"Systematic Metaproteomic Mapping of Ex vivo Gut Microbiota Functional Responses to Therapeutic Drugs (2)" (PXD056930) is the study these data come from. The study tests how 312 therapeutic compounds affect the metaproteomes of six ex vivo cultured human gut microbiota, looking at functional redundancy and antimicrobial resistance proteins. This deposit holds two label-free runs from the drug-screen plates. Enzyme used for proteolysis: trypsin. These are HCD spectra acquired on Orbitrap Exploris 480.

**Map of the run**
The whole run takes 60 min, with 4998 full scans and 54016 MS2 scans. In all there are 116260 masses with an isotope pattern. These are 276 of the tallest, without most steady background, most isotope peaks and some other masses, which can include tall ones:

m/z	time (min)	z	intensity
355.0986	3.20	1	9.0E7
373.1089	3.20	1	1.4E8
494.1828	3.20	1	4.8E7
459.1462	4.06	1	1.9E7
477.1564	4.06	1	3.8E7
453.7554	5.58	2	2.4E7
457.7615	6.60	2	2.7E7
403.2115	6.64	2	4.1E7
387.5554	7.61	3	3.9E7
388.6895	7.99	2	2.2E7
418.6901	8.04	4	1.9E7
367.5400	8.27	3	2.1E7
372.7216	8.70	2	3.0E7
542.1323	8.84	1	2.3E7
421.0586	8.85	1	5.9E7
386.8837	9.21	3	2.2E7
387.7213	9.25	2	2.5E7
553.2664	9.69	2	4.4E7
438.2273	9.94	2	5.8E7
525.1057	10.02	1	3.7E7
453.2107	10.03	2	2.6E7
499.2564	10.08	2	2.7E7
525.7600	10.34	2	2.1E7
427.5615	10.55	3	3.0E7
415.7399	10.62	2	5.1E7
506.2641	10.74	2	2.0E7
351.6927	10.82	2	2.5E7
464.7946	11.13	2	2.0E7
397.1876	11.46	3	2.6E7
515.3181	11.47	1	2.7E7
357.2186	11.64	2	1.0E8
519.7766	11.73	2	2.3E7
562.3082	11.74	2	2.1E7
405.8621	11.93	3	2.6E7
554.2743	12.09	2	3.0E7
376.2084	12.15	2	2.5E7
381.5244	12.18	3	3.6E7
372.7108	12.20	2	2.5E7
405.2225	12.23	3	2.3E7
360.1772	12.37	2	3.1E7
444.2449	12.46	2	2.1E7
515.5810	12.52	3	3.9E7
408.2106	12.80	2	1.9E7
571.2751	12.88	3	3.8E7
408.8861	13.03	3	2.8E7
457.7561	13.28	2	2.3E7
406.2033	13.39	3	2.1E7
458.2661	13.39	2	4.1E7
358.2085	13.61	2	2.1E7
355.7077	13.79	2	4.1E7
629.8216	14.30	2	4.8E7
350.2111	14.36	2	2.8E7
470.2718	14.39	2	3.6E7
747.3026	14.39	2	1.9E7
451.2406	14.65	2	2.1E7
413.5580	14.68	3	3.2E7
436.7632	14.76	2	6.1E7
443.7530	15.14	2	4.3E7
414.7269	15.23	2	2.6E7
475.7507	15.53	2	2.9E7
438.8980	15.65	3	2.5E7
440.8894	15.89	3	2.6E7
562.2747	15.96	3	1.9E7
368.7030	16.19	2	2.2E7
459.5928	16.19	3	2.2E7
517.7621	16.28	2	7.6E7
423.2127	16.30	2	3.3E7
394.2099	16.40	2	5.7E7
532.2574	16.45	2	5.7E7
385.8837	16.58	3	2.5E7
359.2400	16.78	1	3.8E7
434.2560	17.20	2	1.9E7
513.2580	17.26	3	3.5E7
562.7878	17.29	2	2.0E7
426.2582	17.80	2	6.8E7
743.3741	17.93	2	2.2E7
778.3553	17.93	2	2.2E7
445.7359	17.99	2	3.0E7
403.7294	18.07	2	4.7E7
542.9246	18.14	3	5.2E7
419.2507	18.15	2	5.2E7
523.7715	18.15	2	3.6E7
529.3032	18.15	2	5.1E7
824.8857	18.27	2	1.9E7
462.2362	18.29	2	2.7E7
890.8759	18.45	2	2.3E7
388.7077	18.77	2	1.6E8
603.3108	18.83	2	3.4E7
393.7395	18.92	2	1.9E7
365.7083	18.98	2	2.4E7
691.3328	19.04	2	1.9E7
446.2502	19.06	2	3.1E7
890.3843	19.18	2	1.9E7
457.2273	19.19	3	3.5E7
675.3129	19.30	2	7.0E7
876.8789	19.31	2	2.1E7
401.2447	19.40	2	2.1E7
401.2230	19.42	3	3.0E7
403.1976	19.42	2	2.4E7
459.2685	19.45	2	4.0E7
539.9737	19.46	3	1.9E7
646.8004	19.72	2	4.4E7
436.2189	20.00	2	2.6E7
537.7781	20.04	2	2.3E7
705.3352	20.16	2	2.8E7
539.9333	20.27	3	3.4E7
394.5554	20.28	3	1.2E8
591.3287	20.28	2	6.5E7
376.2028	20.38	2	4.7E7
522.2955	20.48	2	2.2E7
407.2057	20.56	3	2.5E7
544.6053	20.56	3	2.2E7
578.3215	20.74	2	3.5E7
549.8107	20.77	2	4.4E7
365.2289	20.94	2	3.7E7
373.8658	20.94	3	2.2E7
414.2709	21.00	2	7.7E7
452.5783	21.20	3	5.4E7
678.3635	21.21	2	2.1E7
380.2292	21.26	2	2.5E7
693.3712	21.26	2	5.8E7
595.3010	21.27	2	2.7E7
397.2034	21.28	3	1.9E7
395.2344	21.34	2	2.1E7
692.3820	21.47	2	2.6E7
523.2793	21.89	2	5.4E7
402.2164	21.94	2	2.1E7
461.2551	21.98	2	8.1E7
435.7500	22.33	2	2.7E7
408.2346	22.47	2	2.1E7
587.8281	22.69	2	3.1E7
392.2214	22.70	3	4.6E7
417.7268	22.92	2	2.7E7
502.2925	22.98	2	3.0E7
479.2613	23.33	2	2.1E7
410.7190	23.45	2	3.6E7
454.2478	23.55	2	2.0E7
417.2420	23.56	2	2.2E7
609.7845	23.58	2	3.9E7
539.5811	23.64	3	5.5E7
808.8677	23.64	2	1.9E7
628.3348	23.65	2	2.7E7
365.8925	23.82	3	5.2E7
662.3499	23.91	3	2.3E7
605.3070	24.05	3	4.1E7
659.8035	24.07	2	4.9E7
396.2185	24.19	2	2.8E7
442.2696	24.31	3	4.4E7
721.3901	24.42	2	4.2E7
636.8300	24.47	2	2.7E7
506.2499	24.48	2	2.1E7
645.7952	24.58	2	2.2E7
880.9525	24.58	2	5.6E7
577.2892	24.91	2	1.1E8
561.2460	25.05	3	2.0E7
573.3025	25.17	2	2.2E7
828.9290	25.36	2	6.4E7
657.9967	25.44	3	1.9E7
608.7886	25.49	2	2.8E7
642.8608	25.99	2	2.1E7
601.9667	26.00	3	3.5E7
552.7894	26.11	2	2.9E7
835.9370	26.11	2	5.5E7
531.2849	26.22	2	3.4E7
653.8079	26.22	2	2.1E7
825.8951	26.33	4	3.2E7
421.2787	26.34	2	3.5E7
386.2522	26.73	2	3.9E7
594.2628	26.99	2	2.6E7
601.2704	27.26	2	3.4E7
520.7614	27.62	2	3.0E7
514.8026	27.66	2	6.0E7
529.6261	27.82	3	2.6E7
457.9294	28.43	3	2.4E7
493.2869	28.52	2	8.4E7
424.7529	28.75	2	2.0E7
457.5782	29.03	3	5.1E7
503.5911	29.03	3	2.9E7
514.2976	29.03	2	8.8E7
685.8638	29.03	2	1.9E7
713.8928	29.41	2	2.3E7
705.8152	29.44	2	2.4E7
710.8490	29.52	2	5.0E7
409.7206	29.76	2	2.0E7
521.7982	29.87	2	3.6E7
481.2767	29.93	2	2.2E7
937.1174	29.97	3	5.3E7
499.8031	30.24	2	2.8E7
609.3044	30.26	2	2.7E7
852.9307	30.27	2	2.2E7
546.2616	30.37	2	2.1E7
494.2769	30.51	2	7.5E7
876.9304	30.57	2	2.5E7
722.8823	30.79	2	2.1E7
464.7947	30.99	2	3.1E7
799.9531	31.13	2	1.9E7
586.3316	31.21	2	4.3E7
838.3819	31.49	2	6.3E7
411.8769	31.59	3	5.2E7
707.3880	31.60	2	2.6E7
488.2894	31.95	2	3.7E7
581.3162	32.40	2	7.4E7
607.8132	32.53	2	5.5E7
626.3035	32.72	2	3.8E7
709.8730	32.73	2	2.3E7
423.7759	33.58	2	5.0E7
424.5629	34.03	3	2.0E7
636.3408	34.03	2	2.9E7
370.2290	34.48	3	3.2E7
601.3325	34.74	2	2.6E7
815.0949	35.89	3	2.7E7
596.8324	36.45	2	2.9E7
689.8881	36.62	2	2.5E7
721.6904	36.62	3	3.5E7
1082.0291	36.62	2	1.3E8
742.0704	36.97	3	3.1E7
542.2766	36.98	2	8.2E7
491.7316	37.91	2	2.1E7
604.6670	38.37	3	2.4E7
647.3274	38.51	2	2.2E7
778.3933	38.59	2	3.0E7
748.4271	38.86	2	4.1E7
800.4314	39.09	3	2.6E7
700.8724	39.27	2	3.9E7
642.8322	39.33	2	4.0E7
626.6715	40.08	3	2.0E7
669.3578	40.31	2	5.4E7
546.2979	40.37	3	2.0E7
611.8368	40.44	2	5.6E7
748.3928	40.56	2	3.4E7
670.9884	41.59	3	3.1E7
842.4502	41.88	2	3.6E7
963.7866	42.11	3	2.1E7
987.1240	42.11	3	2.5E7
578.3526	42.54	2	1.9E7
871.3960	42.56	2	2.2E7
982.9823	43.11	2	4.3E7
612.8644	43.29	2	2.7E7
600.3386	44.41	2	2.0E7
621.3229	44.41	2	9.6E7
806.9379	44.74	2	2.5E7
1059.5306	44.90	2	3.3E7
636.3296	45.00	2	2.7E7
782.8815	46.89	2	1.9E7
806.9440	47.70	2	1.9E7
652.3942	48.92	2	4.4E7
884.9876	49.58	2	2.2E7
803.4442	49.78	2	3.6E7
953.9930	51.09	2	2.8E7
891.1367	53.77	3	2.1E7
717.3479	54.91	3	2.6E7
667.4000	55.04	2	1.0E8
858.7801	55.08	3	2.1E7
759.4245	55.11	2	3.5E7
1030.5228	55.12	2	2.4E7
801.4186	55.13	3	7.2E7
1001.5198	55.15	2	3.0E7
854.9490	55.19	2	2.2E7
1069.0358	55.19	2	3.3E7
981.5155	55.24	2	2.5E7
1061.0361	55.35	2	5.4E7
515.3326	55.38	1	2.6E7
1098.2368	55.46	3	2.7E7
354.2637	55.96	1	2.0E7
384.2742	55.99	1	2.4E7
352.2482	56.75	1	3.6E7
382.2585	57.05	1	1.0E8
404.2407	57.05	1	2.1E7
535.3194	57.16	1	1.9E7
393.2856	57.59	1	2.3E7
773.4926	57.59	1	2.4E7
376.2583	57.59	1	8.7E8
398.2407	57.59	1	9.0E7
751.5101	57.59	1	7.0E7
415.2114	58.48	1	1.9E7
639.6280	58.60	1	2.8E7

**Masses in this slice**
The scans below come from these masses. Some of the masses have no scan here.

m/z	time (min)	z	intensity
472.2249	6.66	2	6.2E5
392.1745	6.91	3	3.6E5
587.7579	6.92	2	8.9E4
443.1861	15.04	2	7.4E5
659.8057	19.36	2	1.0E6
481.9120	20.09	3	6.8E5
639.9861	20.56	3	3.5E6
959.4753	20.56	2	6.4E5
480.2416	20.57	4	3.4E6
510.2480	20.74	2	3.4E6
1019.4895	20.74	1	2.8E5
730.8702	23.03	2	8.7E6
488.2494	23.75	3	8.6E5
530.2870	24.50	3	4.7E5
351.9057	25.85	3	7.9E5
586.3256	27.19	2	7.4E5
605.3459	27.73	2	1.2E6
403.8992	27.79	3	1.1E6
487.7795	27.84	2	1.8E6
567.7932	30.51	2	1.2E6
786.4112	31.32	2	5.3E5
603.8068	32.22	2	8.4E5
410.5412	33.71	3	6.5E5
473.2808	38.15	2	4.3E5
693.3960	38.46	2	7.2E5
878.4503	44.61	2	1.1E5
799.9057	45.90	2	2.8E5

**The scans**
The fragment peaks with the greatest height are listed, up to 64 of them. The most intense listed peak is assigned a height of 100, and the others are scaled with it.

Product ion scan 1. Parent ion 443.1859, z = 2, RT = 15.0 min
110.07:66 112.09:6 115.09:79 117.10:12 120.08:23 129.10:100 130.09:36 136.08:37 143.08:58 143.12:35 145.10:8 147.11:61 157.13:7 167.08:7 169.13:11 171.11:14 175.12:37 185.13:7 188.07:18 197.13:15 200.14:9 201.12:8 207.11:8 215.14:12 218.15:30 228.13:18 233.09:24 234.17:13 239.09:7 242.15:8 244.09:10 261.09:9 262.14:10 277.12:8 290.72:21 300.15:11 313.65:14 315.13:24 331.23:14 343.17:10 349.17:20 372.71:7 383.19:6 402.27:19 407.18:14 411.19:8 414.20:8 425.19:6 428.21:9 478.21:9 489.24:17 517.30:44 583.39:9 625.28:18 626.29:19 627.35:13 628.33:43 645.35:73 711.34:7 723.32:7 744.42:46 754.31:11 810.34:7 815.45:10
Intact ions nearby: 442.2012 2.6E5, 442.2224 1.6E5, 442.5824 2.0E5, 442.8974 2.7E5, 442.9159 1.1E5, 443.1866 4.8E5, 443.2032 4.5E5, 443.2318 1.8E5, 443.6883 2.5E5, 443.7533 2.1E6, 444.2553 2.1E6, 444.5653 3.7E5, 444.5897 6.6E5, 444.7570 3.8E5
Matched peaks:
- 147.11: y1
- 262.14: y2
- 349.17: y3
- 478.21: y4
- 625.28: y5
- 754.31: y6
- 261.09: b2
- 129.10: y1-H2O
- 130.09: y1-NH3
- 233.09: a2
- 120.08: imm. F
Call: MEFESDK 99%

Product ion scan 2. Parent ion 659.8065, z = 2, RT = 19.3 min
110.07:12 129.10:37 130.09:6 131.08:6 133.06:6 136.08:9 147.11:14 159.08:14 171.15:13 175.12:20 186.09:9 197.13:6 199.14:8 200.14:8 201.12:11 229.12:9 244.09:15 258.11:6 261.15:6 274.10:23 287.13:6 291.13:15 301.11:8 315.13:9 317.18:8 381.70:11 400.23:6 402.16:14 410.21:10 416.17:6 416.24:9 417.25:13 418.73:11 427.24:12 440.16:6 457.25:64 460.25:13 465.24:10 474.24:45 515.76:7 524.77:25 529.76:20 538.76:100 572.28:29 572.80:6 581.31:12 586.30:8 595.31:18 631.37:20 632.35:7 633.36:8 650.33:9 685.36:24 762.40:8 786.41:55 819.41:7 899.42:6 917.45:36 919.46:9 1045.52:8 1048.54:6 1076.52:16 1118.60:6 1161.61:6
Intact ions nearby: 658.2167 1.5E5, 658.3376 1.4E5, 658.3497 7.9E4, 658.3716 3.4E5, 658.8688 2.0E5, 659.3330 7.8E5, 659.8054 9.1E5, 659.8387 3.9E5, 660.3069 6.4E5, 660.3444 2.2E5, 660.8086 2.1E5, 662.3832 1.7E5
Matched peaks:
- 175.12: y1
- 400.23: y3
- 457.25: y4
- 572.28: y5
- 685.36: y6
- 786.41: y7
- 917.45: y8
- 1045.52: y9
- 159.08: b2
- 274.10: b3
- 402.16: b4
- 131.08: a2
- 301.11: internal GDQ
Call: TGDQMTLDGPQR 99%

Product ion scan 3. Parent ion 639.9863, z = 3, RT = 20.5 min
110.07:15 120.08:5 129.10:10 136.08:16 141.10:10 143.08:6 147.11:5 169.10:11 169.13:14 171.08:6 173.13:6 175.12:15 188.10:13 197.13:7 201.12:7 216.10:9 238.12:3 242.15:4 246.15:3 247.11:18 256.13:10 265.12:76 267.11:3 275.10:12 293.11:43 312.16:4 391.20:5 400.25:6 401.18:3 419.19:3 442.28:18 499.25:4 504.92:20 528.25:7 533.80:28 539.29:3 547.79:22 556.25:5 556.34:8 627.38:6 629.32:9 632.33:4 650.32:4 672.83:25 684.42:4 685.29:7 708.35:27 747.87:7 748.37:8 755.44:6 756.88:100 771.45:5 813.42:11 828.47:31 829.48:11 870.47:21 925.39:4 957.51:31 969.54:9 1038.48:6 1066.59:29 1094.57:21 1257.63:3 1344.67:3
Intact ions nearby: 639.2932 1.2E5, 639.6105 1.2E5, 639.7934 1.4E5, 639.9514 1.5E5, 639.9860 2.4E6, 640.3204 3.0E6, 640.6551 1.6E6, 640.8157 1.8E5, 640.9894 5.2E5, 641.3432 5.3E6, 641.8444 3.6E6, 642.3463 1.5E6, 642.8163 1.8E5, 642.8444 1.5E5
Matched peaks:
- 175.12: y1
- 246.15: y2
- 442.28: y4
- 684.42: y6
- 828.47: y8
- 957.51: y9
- 1094.57: y10
- 547.79: y10++
- 1257.63: y11
- 629.32: y11++
- 1344.67: y12
- 672.83: y12++
- 708.35: y13++
- 756.88: y14++
- 504.92: y14+++
- 813.42: y15++
- 293.11: b2
- 747.87: y14-H2O++
- 748.37: y14-NH3++
- 275.10: b2-H2O
- 265.12: a2
- 141.10: internal PA-CO
- 169.10: internal PA
- 169.13: internal PV-CO
- 197.13: internal PV
- 238.12: internal PAS-H2O
- 256.13: internal PAS
- 267.11: internal HE
- 419.19: internal PASY
- 685.29: internal PASYHE
- 110.07: imm. H
- 136.08: imm. Y
Call: EYLPASYHEGSKNPVAR 99%

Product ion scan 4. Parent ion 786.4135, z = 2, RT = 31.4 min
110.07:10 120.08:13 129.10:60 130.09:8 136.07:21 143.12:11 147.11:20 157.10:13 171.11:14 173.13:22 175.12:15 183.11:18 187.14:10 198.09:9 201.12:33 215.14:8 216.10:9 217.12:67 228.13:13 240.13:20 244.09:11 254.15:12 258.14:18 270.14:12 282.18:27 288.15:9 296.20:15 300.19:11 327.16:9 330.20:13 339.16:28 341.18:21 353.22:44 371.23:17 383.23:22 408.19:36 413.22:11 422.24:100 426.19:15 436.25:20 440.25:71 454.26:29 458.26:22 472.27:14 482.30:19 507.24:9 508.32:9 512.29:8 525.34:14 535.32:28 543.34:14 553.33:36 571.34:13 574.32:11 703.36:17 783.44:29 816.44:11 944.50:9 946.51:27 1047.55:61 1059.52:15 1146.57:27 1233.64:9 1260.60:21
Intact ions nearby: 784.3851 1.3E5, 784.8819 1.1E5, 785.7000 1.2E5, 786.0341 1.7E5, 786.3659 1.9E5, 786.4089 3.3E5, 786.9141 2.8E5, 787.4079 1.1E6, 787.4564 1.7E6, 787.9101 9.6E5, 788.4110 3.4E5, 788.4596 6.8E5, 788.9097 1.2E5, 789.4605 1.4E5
Matched peaks:
- 175.12: y1
- 413.22: y3
- 512.29: y4
- 783.44: y7
- 946.51: y8
- 1047.55: y9
- 1233.64: y11
- 339.16: b3
- 426.19: b4
- 408.19: b4-H2O
- 183.11: a2
- 270.14: internal SVT-H2O
- 288.15: internal SVT
- 371.23: internal GTIV
- 110.07: imm. H
- 136.07: imm. Y
Call: (pyro)-QVQSVTYGTIVHTR 99%

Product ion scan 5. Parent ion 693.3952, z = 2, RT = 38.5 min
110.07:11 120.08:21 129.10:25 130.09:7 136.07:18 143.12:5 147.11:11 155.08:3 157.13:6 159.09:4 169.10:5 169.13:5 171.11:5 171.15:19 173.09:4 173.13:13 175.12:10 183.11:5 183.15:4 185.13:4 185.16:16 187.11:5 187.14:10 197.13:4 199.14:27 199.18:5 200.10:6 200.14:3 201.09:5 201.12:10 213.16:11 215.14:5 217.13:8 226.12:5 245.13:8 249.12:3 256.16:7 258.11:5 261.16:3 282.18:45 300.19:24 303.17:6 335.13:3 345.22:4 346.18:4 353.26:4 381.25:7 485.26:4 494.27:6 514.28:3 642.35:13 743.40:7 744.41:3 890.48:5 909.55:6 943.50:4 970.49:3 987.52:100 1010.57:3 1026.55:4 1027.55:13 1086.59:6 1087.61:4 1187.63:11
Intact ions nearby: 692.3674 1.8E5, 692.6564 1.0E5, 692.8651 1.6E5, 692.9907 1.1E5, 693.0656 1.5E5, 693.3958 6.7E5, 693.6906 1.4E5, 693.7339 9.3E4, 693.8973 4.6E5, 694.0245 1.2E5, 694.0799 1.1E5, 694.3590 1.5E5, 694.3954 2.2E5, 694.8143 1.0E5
Matched peaks:
- 175.12: y1
- 303.17: y2
- 642.35: y5
- 743.40: y6
- 987.52: y8
- 494.27: y8++
- 1086.59: y9
- 1187.63: y10
- 199.14: b2
- 300.19: b3
- 970.49: y8-NH3
- 485.26: y8-H2O++
- 282.18: b3-H2O
- 381.25: b4-H2O
- 171.15: a2
- 169.13: internal VP-CO
- 173.13: internal VT-CO
- 183.11: internal VT-H2O
- 197.13: internal VP
- 201.12: internal VT
- 217.13: internal PF-CO
- 245.13: internal PF
- 249.12: internal FT
- 258.11: internal EQ
- 346.18: internal PFT
- 120.08: imm. F
Call: VVTVPFTPLEQR 99%

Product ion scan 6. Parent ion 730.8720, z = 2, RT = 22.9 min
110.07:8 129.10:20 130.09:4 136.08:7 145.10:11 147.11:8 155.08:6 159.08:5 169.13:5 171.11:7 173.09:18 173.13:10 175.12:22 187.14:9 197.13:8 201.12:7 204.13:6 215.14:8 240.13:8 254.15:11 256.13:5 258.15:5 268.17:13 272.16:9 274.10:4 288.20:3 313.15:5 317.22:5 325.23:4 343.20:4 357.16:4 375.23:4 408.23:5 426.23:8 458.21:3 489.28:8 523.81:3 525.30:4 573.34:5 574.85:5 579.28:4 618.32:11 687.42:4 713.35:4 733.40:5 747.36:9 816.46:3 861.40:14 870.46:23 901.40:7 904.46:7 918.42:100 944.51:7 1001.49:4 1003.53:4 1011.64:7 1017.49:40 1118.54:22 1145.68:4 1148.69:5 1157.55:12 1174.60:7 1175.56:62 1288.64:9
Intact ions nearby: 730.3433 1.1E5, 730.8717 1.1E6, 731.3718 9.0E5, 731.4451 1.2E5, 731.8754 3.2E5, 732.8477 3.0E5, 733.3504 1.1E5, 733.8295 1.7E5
Matched peaks:
- 175.12: y1
- 288.20: y2
- 375.23: y3
- 489.28: y4
- 618.32: y5
- 747.36: y6
- 861.40: y7
- 918.42: y8
- 1017.49: y9
- 1118.54: y10
- 1175.56: y11
- 1288.64: y12
- 173.09: b2
- 343.20: b4
- 901.40: y8-NH3
- 1157.55: y11-H2O
- 579.28: y11-H2O++
- 155.08: b2-H2O
- 268.17: b3-H2O
- 426.23: b5-H2O
- 525.30: b6-H2O
- 145.10: a2
- 159.08: internal GT
- 171.11: internal IG
- 173.13: internal TV-CO
- 187.14: internal TI-CO
- 197.13: internal TI-H2O
- 201.12: internal TV
- 215.14: internal TI
- 240.13: internal GTV-H2O
- 254.15: internal TIG-H2O
- 258.15: internal GTV
- 272.16: internal TIG
Call: ATIGTVGNEENSLR 99%

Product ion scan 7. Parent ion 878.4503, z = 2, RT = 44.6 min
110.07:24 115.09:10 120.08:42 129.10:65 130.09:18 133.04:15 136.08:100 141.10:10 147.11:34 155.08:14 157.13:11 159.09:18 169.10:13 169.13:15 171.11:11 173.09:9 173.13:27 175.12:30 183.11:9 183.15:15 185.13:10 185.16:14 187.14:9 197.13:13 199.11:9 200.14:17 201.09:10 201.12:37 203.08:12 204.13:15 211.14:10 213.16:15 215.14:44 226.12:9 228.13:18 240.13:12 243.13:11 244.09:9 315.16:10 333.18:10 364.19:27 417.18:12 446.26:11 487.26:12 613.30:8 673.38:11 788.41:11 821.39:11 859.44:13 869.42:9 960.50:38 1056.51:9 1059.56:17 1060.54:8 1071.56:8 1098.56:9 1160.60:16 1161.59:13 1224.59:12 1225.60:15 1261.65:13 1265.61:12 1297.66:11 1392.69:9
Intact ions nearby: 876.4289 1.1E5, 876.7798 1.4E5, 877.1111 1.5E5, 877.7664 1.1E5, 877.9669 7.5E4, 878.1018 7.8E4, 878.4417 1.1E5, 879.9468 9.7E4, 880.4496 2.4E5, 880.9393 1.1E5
Matched peaks:
- 147.11: y1
- 204.13: y2
- 333.18: y3
- 446.26: y4
- 673.38: y6
- 788.41: y7
- 859.44: y8
- 960.50: y9
- 1059.56: y10
- 1160.60: y11
- 1261.65: y12
- 1392.69: y13
- 201.12: b2
- 364.19: b3
- 129.10: y1-H2O
- 130.09: y1-NH3
- 315.16: y3-H2O
- 183.11: b2-H2O
- 173.13: a2
- 869.42: precursor-H2O++
- 136.08: imm. Y
Call: SLYMTTVTADNILEGK 99%

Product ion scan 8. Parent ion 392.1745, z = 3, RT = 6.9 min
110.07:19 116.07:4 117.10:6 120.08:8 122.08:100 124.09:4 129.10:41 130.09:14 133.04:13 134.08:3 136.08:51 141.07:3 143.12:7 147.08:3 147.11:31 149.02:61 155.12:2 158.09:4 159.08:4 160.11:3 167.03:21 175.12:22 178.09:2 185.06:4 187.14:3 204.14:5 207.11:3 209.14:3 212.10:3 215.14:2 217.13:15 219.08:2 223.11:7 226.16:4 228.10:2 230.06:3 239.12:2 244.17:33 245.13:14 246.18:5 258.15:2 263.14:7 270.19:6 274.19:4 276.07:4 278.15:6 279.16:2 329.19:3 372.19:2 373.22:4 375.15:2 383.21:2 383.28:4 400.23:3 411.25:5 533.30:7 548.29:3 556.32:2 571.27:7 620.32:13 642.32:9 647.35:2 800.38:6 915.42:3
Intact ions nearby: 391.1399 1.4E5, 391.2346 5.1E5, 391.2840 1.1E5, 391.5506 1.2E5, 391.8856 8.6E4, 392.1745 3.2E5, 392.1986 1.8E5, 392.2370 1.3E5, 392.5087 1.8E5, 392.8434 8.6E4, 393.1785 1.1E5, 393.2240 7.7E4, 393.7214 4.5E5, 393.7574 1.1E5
Matched peaks:
- 175.12: y1
- 274.19: y2
- 411.25: y3
- 571.27: y4
- 642.32: y5
- 372.19: y6++
- 800.38: y7
- 915.42: y8
- 158.09: y1-NH3
- 110.07: imm. H
- 133.04: imm. C(cam)
Call: VC(cam)DGTAC(cam)HVR 90%

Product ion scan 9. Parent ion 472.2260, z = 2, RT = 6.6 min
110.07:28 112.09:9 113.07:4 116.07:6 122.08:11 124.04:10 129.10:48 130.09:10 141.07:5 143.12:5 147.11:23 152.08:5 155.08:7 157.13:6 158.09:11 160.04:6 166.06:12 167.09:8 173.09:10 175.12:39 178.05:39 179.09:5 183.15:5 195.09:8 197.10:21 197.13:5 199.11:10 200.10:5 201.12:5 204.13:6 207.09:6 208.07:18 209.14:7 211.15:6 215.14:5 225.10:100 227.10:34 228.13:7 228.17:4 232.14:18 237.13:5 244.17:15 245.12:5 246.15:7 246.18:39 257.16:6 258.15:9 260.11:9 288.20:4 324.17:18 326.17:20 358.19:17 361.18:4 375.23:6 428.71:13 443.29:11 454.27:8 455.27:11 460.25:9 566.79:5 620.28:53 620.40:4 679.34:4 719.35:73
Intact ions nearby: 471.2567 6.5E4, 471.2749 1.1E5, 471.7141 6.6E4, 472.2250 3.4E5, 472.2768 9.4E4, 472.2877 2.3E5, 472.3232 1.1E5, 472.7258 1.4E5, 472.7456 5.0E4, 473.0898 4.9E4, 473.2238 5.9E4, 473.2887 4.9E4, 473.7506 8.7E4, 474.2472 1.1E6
Matched peaks:
- 175.12: y1
- 232.14: y2
- 361.18: y3
- 460.25: y4
- 620.28: y5
- 719.35: y6
- 428.71: y7++
- 225.10: b2
- 324.17: b3
- 158.09: y1-NH3
- 207.09: b2-H2O
- 197.10: a2
- 209.14: internal HV-CO
- 237.13: internal HV
- 260.11: internal VC(cam)
- 110.07: imm. H
- 112.09: imm. R-NH3
Call: SHVC(cam)VEGR 99%

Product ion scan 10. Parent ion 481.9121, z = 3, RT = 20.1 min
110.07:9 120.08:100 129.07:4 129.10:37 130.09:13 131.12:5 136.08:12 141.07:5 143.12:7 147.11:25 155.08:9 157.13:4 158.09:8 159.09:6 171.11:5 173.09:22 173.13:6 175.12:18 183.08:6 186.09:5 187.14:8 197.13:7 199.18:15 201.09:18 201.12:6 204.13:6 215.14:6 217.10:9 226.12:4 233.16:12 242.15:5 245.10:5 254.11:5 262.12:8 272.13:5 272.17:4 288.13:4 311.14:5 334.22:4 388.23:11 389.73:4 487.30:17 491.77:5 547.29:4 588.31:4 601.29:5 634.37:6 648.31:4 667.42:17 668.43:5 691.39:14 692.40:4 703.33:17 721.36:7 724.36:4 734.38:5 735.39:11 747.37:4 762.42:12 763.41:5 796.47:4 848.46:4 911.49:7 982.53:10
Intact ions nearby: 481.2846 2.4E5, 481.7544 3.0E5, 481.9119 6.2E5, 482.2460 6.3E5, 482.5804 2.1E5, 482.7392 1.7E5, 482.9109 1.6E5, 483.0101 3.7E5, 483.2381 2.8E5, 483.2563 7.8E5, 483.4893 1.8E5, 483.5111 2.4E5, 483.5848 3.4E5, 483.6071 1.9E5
Matched peaks:
- 147.11: y1
- 667.42: y6
- 334.22: y6++
- 796.47: y7
- 911.49: y8
- 982.53: y9
- 491.77: y9++
- 262.12: b2
- 129.10: y1-H2O
- 130.09: y1-NH3
- 389.73: y7-H2O++
- 547.29: y10-H2O++
- 120.08: imm. F
Call: FNAEADEPRPGLK 99%

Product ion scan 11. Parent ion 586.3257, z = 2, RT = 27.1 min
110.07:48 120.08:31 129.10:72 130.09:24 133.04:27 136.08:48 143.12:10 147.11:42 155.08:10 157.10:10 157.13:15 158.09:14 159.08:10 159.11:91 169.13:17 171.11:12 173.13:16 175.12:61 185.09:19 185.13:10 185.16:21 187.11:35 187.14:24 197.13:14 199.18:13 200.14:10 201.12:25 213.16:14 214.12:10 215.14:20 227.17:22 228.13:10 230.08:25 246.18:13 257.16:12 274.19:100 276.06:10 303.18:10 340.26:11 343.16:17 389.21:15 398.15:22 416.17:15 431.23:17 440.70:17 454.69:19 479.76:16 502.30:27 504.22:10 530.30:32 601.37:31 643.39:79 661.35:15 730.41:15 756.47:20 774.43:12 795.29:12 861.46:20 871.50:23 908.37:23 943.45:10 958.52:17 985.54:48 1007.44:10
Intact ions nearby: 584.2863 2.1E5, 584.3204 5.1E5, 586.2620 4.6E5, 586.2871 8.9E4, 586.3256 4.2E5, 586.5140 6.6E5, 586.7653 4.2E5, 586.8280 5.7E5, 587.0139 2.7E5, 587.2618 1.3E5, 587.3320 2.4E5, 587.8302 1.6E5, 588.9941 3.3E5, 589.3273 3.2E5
Matched peaks:
- 175.12: y1
- 303.18: y3
- 431.23: y4
- 530.30: y5
- 643.39: y6
- 756.47: y7
- 871.50: y8
- 985.54: y9
- 187.11: b2
- 416.17: b4
- 158.09: y1-NH3
- 159.11: a2
- 343.16: internal NDI
Call: SVNDILVQGAR 99%

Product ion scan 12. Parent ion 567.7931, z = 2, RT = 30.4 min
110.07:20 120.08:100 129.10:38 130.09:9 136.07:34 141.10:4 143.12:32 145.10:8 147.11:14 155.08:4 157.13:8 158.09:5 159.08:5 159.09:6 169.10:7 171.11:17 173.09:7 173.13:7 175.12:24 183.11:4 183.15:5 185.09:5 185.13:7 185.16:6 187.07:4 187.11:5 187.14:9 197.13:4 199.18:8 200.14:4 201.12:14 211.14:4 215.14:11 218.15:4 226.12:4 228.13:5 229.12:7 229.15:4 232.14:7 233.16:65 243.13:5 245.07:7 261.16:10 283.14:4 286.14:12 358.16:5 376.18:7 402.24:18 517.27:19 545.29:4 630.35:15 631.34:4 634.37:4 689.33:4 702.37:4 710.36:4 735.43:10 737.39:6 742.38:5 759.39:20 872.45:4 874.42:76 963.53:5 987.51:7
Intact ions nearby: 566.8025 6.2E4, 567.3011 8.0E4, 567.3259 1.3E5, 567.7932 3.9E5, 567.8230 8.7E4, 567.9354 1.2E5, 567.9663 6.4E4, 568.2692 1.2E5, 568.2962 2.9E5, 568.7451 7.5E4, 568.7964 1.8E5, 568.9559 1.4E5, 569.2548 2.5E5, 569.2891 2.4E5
Matched peaks:
- 175.12: y1
- 232.14: y2
- 402.24: y4
- 517.27: y5
- 630.35: y6
- 759.39: y7
- 874.42: y8
- 987.51: y9
- 261.16: b2
- 376.18: b3
- 158.09: y1-NH3
- 233.16: a2
- 143.12: internal AV-CO
- 159.08: internal DA-CO
- 171.11: internal AV
- 187.07: internal DA
- 201.12: internal ID-CO
- 215.14: internal EI-CO
- 228.13: internal AVG
- 229.12: internal ID
- 243.13: internal EI
- 245.07: internal DE
- 286.14: internal DAV
- 358.16: internal IDE
- 120.08: imm. F
Call: FIDEIDAVGR 99%

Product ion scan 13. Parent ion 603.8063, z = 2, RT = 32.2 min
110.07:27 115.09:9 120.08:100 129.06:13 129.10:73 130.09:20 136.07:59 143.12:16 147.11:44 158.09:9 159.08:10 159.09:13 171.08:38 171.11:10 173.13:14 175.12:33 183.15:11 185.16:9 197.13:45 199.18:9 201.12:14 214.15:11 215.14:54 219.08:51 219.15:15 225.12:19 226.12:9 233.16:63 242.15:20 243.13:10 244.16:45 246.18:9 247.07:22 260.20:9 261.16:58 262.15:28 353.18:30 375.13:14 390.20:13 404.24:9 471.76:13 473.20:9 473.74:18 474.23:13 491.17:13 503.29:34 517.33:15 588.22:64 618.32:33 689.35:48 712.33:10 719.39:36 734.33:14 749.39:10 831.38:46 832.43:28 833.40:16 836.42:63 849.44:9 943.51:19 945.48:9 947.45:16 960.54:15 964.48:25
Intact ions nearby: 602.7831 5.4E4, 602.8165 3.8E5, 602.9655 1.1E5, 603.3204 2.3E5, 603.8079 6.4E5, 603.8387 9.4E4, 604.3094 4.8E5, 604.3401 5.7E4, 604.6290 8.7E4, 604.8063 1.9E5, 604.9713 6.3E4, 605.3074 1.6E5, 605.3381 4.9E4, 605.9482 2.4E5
Matched peaks:
- 175.12: y1
- 262.15: y2
- 390.20: y3
- 503.29: y4
- 618.32: y5
- 689.35: y6
- 836.42: y7
- 964.48: y8
- 243.13: b2
- 158.09: y1-NH3
- 947.45: y8-NH3
- 473.74: y8-H2O++
- 474.23: y8-NH3++
- 225.12: b2-H2O
- 353.18: b3-H2O
- 215.14: a2
- 120.08: imm. F
Call: ELQFADLQSR 99%

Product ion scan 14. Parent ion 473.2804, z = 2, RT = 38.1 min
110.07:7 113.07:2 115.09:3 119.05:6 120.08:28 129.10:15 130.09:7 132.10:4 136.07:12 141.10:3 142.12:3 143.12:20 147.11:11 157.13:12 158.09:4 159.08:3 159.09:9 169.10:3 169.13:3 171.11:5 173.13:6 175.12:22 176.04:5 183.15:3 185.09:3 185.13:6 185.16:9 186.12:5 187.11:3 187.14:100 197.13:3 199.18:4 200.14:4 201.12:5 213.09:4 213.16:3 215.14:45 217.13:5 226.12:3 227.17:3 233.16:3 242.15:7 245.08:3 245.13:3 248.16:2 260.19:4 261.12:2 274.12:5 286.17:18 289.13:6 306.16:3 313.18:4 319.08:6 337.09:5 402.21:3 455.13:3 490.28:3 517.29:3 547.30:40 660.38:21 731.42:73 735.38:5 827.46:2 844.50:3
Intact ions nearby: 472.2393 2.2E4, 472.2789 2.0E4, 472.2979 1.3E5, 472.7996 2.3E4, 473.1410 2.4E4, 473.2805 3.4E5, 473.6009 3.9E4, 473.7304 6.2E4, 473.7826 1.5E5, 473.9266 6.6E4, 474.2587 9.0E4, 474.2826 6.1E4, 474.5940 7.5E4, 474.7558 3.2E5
Matched peaks:
- 175.12: y1
- 306.16: y2
- 490.28: y4
- 547.30: y5
- 660.38: y6
- 731.42: y7
- 844.50: y8
- 215.14: b2
- 286.17: b3
- 158.09: y1-NH3
- 289.13: y2-NH3
- 402.21: y3-NH3
- 197.13: b2-H2O
- 187.14: a2
- 143.12: internal IG-CO
- 157.13: internal LA-CO
- 171.11: internal IG
- 185.13: internal LA
- 242.15: internal AIG
- 313.18: internal AIGA
Call: TLAIGALMR 99%

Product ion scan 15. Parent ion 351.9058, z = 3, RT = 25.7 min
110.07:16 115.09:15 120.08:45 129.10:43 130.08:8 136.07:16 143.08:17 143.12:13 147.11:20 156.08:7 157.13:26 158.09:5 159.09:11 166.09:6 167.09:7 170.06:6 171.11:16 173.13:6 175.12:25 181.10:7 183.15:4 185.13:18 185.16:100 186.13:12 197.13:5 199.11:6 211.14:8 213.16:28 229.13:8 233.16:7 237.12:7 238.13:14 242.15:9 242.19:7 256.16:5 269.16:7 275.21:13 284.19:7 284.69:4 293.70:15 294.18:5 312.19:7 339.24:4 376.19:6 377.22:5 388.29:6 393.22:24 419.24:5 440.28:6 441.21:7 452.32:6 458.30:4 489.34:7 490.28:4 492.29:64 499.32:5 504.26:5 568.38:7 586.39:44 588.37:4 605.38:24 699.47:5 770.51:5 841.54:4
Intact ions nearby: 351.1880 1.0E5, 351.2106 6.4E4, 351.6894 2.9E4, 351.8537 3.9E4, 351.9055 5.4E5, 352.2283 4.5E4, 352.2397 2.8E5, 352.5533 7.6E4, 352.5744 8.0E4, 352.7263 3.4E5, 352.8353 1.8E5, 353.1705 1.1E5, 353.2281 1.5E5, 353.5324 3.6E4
Matched peaks:
- 147.11: y1
- 275.21: y2
- 388.29: y3
- 489.34: y4
- 586.39: y5
- 293.70: y5++
- 699.47: y6
- 770.51: y7
- 841.54: y8
- 213.16: b2
- 284.19: b3
- 129.10: y1-H2O
- 130.08: y1-NH3
- 568.38: y5-H2O
- 284.69: y5-H2O++
- 185.16: a2
- 242.15: internal VAA
- 256.16: internal AAL
- 294.18: internal LPT-H2O
- 312.19: internal LPT
- 440.28: internal PTIK
Call: LVAALPTIKK 99%

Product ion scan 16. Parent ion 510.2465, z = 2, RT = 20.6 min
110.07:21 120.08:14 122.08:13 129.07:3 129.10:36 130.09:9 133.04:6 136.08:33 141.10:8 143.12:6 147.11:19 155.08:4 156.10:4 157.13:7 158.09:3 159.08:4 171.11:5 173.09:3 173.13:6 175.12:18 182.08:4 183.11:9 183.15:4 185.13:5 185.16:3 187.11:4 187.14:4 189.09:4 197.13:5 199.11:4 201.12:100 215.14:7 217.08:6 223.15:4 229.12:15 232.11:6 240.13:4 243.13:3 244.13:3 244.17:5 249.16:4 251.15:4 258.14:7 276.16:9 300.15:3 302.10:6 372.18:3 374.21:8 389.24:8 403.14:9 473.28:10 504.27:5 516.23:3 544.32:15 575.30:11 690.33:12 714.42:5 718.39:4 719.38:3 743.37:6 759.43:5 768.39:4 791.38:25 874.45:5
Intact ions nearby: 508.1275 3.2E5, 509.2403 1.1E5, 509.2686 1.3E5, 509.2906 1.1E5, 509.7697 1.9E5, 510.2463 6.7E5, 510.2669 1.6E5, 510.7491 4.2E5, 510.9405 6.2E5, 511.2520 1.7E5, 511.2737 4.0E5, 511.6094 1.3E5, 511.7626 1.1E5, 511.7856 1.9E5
Matched peaks:
- 147.11: y1
- 276.16: y2
- 389.24: y3
- 504.27: y4
- 575.30: y5
- 690.33: y6
- 791.38: y7
- 229.12: b2
- 516.23: b5
- 129.10: y1-H2O
- 130.09: y1-NH3
- 258.14: y2-H2O
- 201.12: a2
- 300.15: internal ADL
- 302.10: internal DAD
- 403.14: internal TDAD
Call: DLTDADLEK 99%

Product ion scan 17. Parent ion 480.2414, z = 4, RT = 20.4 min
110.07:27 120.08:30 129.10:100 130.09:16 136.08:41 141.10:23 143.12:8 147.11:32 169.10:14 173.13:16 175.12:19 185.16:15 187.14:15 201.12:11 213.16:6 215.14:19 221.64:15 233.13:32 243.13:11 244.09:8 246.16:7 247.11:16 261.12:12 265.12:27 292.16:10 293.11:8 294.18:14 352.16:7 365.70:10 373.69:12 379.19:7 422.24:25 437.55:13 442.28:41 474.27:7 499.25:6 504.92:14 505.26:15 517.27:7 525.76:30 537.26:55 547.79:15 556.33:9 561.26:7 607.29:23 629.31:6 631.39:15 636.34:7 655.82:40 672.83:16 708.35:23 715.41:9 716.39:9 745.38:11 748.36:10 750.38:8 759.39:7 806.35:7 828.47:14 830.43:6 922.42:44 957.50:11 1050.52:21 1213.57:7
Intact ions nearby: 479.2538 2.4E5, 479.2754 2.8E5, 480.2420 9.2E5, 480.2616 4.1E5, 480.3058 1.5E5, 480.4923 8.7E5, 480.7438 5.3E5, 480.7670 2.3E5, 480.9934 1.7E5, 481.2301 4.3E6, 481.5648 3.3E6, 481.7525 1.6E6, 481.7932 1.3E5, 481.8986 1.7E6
Same neutral mass as scan 3, at another charge and at about the same time. The peaks in common include that scan's y2, y4, y8, y9, y10++, y12++, y13++ and y14+++.
Matched peaks:
- 175.12: y1
- 246.16: y2
- 442.28: y4
- 221.64: y4++
- 828.47: y8
- 957.50: y9
- 547.79: y10++
- 672.83: y12++
- 708.35: y13++
- 504.92: y14+++
- 293.11: b2
- 748.36: y14-NH3++
- 265.12: a2
- 110.07: imm. H
- 136.08: imm. Y
- 505.26: y14+++ M+1
Call: EYLPASYHEGSKNPVAR 99%

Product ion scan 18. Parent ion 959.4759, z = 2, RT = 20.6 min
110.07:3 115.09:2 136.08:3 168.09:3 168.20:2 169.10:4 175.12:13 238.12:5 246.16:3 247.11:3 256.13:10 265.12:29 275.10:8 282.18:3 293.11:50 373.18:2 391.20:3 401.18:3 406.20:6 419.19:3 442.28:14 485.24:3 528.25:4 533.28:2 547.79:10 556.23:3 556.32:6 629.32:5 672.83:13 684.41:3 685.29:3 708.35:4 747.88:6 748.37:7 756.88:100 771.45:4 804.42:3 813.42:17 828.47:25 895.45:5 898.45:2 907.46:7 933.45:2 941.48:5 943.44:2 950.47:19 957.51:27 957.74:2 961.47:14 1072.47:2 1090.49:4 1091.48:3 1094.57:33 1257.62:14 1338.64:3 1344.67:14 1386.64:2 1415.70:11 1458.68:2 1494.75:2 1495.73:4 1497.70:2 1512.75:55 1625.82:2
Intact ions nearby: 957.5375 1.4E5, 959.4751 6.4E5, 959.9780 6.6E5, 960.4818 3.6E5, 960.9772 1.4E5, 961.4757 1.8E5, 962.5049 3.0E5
The same neutral mass as scan 3, at another charge and at about the same time. The peaks in common include scan 3's y10++, y11, y11++, y12, y12++, y13++, y14++ and y15++.
Matched peaks:
- 175.12: y1
- 246.16: y2
- 442.28: y4
- 556.32: y5
- 684.41: y6
- 771.45: y7
- 828.47: y8
- 957.51: y9
- 1094.57: y10
- 547.79: y10++
- 1257.62: y11
- 629.32: y11++
- 1344.67: y12
- 672.83: y12++
- 1415.70: y13
- 708.35: y13++
- 1512.75: y14
- 756.88: y14++
- 1625.82: y15
- 813.42: y15++
- 293.11: b2
- 406.20: b3
- 1090.49: b9
- 1494.75: y14-H2O
- 1495.73: y14-NH3
- 747.88: y14-H2O++
- 748.37: y14-NH3++
- 804.42: y15-H2O++
- 275.10: b2-H2O
- 485.24: b4-H2O
- 1072.47: b9-H2O
- 1458.68: b13-H2O
- 265.12: a2
- 950.47: precursor-H2O++
- 169.10: internal PA
- 238.12: internal PAS-H2O
- 256.13: internal PAS
- 282.18: internal LPA
- 419.19: internal PASY
- 685.29: internal PASYHE
- 110.07: imm. H
- 136.08: imm. Y
Call: EYLPASYHEGSKNPVAR 99%

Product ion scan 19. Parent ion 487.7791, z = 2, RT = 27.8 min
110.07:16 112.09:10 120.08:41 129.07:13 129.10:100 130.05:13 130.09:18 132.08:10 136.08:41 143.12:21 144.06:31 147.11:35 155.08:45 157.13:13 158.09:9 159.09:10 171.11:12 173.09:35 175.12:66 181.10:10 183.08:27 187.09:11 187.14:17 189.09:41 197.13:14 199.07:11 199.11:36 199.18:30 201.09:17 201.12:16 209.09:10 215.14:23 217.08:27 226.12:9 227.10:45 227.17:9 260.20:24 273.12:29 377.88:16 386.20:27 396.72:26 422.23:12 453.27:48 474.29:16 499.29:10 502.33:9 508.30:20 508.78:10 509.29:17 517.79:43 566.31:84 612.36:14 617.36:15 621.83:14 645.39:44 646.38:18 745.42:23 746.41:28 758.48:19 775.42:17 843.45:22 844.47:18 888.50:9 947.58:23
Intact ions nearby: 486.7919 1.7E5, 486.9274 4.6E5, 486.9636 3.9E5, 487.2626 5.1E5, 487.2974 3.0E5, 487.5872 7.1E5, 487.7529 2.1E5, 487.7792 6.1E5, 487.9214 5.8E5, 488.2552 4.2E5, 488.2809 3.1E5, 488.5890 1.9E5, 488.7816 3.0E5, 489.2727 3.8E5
Matched peaks:
- 147.11: y1
- 260.20: y2
- 645.39: y6
- 758.48: y7
- 217.08: b2
- 129.10: y1-H2O
- 130.09: y1-NH3
- 199.07: b2-H2O
- 189.09: a2
Call: DTISNAILK 45%; alternatively ESLQEKLK 20%
More than one peptide fits the precursor and some of the fragments.

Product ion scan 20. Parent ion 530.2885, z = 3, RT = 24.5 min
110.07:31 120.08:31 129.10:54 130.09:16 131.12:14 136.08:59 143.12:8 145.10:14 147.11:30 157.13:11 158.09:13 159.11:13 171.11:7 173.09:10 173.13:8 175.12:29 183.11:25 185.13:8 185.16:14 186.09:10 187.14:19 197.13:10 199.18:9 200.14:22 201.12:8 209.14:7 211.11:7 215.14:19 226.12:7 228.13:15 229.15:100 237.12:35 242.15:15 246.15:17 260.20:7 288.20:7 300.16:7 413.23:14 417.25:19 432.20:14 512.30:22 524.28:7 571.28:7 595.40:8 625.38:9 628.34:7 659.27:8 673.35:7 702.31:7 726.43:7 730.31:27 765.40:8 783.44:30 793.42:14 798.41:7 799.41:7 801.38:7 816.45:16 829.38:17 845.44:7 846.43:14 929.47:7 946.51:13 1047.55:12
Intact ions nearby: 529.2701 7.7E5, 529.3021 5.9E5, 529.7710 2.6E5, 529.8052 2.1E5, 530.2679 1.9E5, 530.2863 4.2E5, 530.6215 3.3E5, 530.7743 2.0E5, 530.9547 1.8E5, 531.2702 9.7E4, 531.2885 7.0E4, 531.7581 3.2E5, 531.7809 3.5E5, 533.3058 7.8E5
Relative to scan 4, the neutral mass is about 17.03 Da heavier. Shared peaks include that scan's y1, y3, y4, y7, y8 and y9.
Matched peaks:
- 175.12: y1
- 413.23: y3
- 512.30: y4
- 625.38: y5
- 726.43: y6
- 783.44: y7
- 946.51: y8
- 1047.55: y9
- 524.28: y9++
- 228.13: b2
- 158.09: y1-NH3
- 929.47: y8-NH3
- 211.11: b2-NH3
- 200.14: a2
- 110.07: imm. H
- 136.08: imm. Y
Call: QVQSVTYGTIVHTR 99%

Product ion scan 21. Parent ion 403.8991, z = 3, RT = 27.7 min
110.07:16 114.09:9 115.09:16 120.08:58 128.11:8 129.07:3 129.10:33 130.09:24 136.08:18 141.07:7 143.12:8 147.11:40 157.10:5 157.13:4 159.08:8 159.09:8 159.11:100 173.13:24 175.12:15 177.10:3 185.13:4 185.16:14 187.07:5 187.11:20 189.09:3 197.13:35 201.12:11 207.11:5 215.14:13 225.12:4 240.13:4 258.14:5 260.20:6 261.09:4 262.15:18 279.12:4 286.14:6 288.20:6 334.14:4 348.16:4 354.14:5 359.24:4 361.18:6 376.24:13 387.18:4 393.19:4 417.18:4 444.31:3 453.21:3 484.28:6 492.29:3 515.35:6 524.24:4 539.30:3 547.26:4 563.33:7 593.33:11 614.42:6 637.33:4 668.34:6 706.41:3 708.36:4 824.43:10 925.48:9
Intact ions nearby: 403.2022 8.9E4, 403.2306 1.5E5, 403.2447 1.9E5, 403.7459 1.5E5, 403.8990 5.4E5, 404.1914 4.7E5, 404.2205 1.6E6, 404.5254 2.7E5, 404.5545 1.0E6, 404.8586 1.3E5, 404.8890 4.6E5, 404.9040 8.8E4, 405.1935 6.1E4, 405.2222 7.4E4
Matched peaks:
- 147.11: y1
- 260.20: y2
- 444.31: y4
- 515.35: y5
- 614.42: y6
- 376.24: y7++
- 484.28: y9++
- 129.10: y1-H2O
- 130.09: y1-NH3
- 225.12: b2-H2O
- 215.14: a2
- 110.07: imm. H
Call: ELSEHVALALK 99%

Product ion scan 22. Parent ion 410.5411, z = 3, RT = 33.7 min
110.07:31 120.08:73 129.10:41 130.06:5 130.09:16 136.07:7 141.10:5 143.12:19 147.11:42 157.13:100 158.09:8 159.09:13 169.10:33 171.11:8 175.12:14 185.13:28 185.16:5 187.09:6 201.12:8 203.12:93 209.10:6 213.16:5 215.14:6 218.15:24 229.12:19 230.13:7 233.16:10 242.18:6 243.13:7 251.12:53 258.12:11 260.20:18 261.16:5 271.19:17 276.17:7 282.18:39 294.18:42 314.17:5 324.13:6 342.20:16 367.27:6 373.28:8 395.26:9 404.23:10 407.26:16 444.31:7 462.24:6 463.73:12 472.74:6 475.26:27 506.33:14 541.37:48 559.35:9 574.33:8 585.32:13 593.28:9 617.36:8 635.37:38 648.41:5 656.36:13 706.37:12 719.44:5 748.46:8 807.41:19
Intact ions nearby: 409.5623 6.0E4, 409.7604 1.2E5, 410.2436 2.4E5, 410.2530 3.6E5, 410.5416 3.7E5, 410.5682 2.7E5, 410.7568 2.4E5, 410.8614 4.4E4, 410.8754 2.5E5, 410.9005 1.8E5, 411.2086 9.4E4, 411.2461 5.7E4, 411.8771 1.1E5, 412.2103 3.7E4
Matched peaks:
- 175.12: y1
- 462.24: y3
- 593.28: y4
- 706.37: y5
- 807.41: y6
- 472.74: y7++
- 158.09: y1-NH3
- 463.73: y7-H2O++
- 110.07: imm. H
- 159.09: imm. W
Call: VDAHTLMTWR 90%
Probably co-isolated: KLIDDAVAWAK/3 at m/z 410.57, with y1 147.11, y2 218.15, b2 242.18, y3 404.23, y4 475.26, y5 574.33, b5 585.32, b6 656.36

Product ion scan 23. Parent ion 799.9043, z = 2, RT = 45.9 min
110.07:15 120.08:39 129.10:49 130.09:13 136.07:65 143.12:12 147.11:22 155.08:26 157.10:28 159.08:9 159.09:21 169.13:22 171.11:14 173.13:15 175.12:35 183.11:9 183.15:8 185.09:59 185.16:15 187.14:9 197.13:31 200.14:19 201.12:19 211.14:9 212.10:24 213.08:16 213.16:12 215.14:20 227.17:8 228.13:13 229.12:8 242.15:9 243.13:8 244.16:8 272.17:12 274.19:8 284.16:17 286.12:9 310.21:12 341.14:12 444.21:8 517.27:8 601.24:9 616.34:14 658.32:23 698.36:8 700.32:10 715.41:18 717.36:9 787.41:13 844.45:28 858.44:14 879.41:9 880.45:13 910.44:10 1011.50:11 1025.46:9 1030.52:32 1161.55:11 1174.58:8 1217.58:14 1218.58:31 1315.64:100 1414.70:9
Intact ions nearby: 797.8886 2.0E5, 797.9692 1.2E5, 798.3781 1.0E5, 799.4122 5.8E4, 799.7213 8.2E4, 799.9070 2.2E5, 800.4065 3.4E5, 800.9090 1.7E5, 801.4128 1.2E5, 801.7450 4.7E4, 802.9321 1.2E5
Matched peaks:
- 175.12: y1
- 517.27: y4
- 616.34: y5
- 715.41: y6
- 844.45: y7
- 1030.52: y8
- 1161.55: y9
- 1218.58: y10
- 1315.64: y11
- 658.32: y11++
- 1414.70: y12
- 185.09: b2
- 284.16: b3
- 157.10: a2
- 286.12: internal PGM
- 601.24: internal PGMWE
- 159.09: imm. W
Call: SPVPGMWEVVVQDR 99%

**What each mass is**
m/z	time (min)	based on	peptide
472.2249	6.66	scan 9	SHVC(cam)VEGR
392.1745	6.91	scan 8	VC(cam)DGTAC(cam)HVR
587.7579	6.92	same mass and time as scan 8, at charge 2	VC(cam)DGTAC(cam)HVR
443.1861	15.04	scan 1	MEFESDK
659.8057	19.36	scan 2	TGDQMTLDGPQR
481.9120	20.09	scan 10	FNAEADEPRPGLK
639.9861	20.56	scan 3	EYLPASYHEGSKNPVAR
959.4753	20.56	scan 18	EYLPASYHEGSKNPVAR
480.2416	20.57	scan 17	EYLPASYHEGSKNPVAR
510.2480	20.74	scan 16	DLTDADLEK
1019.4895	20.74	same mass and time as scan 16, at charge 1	DLTDADLEK
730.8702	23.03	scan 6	ATIGTVGNEENSLR
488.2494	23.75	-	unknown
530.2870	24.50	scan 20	QVQSVTYGTIVHTR
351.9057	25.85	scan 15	LVAALPTIKK
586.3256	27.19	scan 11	SVNDILVQGAR
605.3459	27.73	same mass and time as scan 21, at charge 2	ELSEHVALALK
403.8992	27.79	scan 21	ELSEHVALALK
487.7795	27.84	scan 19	DTISNAILK (only a guess)
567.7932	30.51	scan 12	FIDEIDAVGR
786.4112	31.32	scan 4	(pyro)-QVQSVTYGTIVHTR
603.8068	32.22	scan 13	ELQFADLQSR
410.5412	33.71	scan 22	VDAHTLMTWR
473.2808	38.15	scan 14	TLAIGALMR
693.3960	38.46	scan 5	VVTVPFTPLEQR
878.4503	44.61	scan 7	SLYMTTVTADNILEGK
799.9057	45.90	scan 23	SPVPGMWEVVVQDR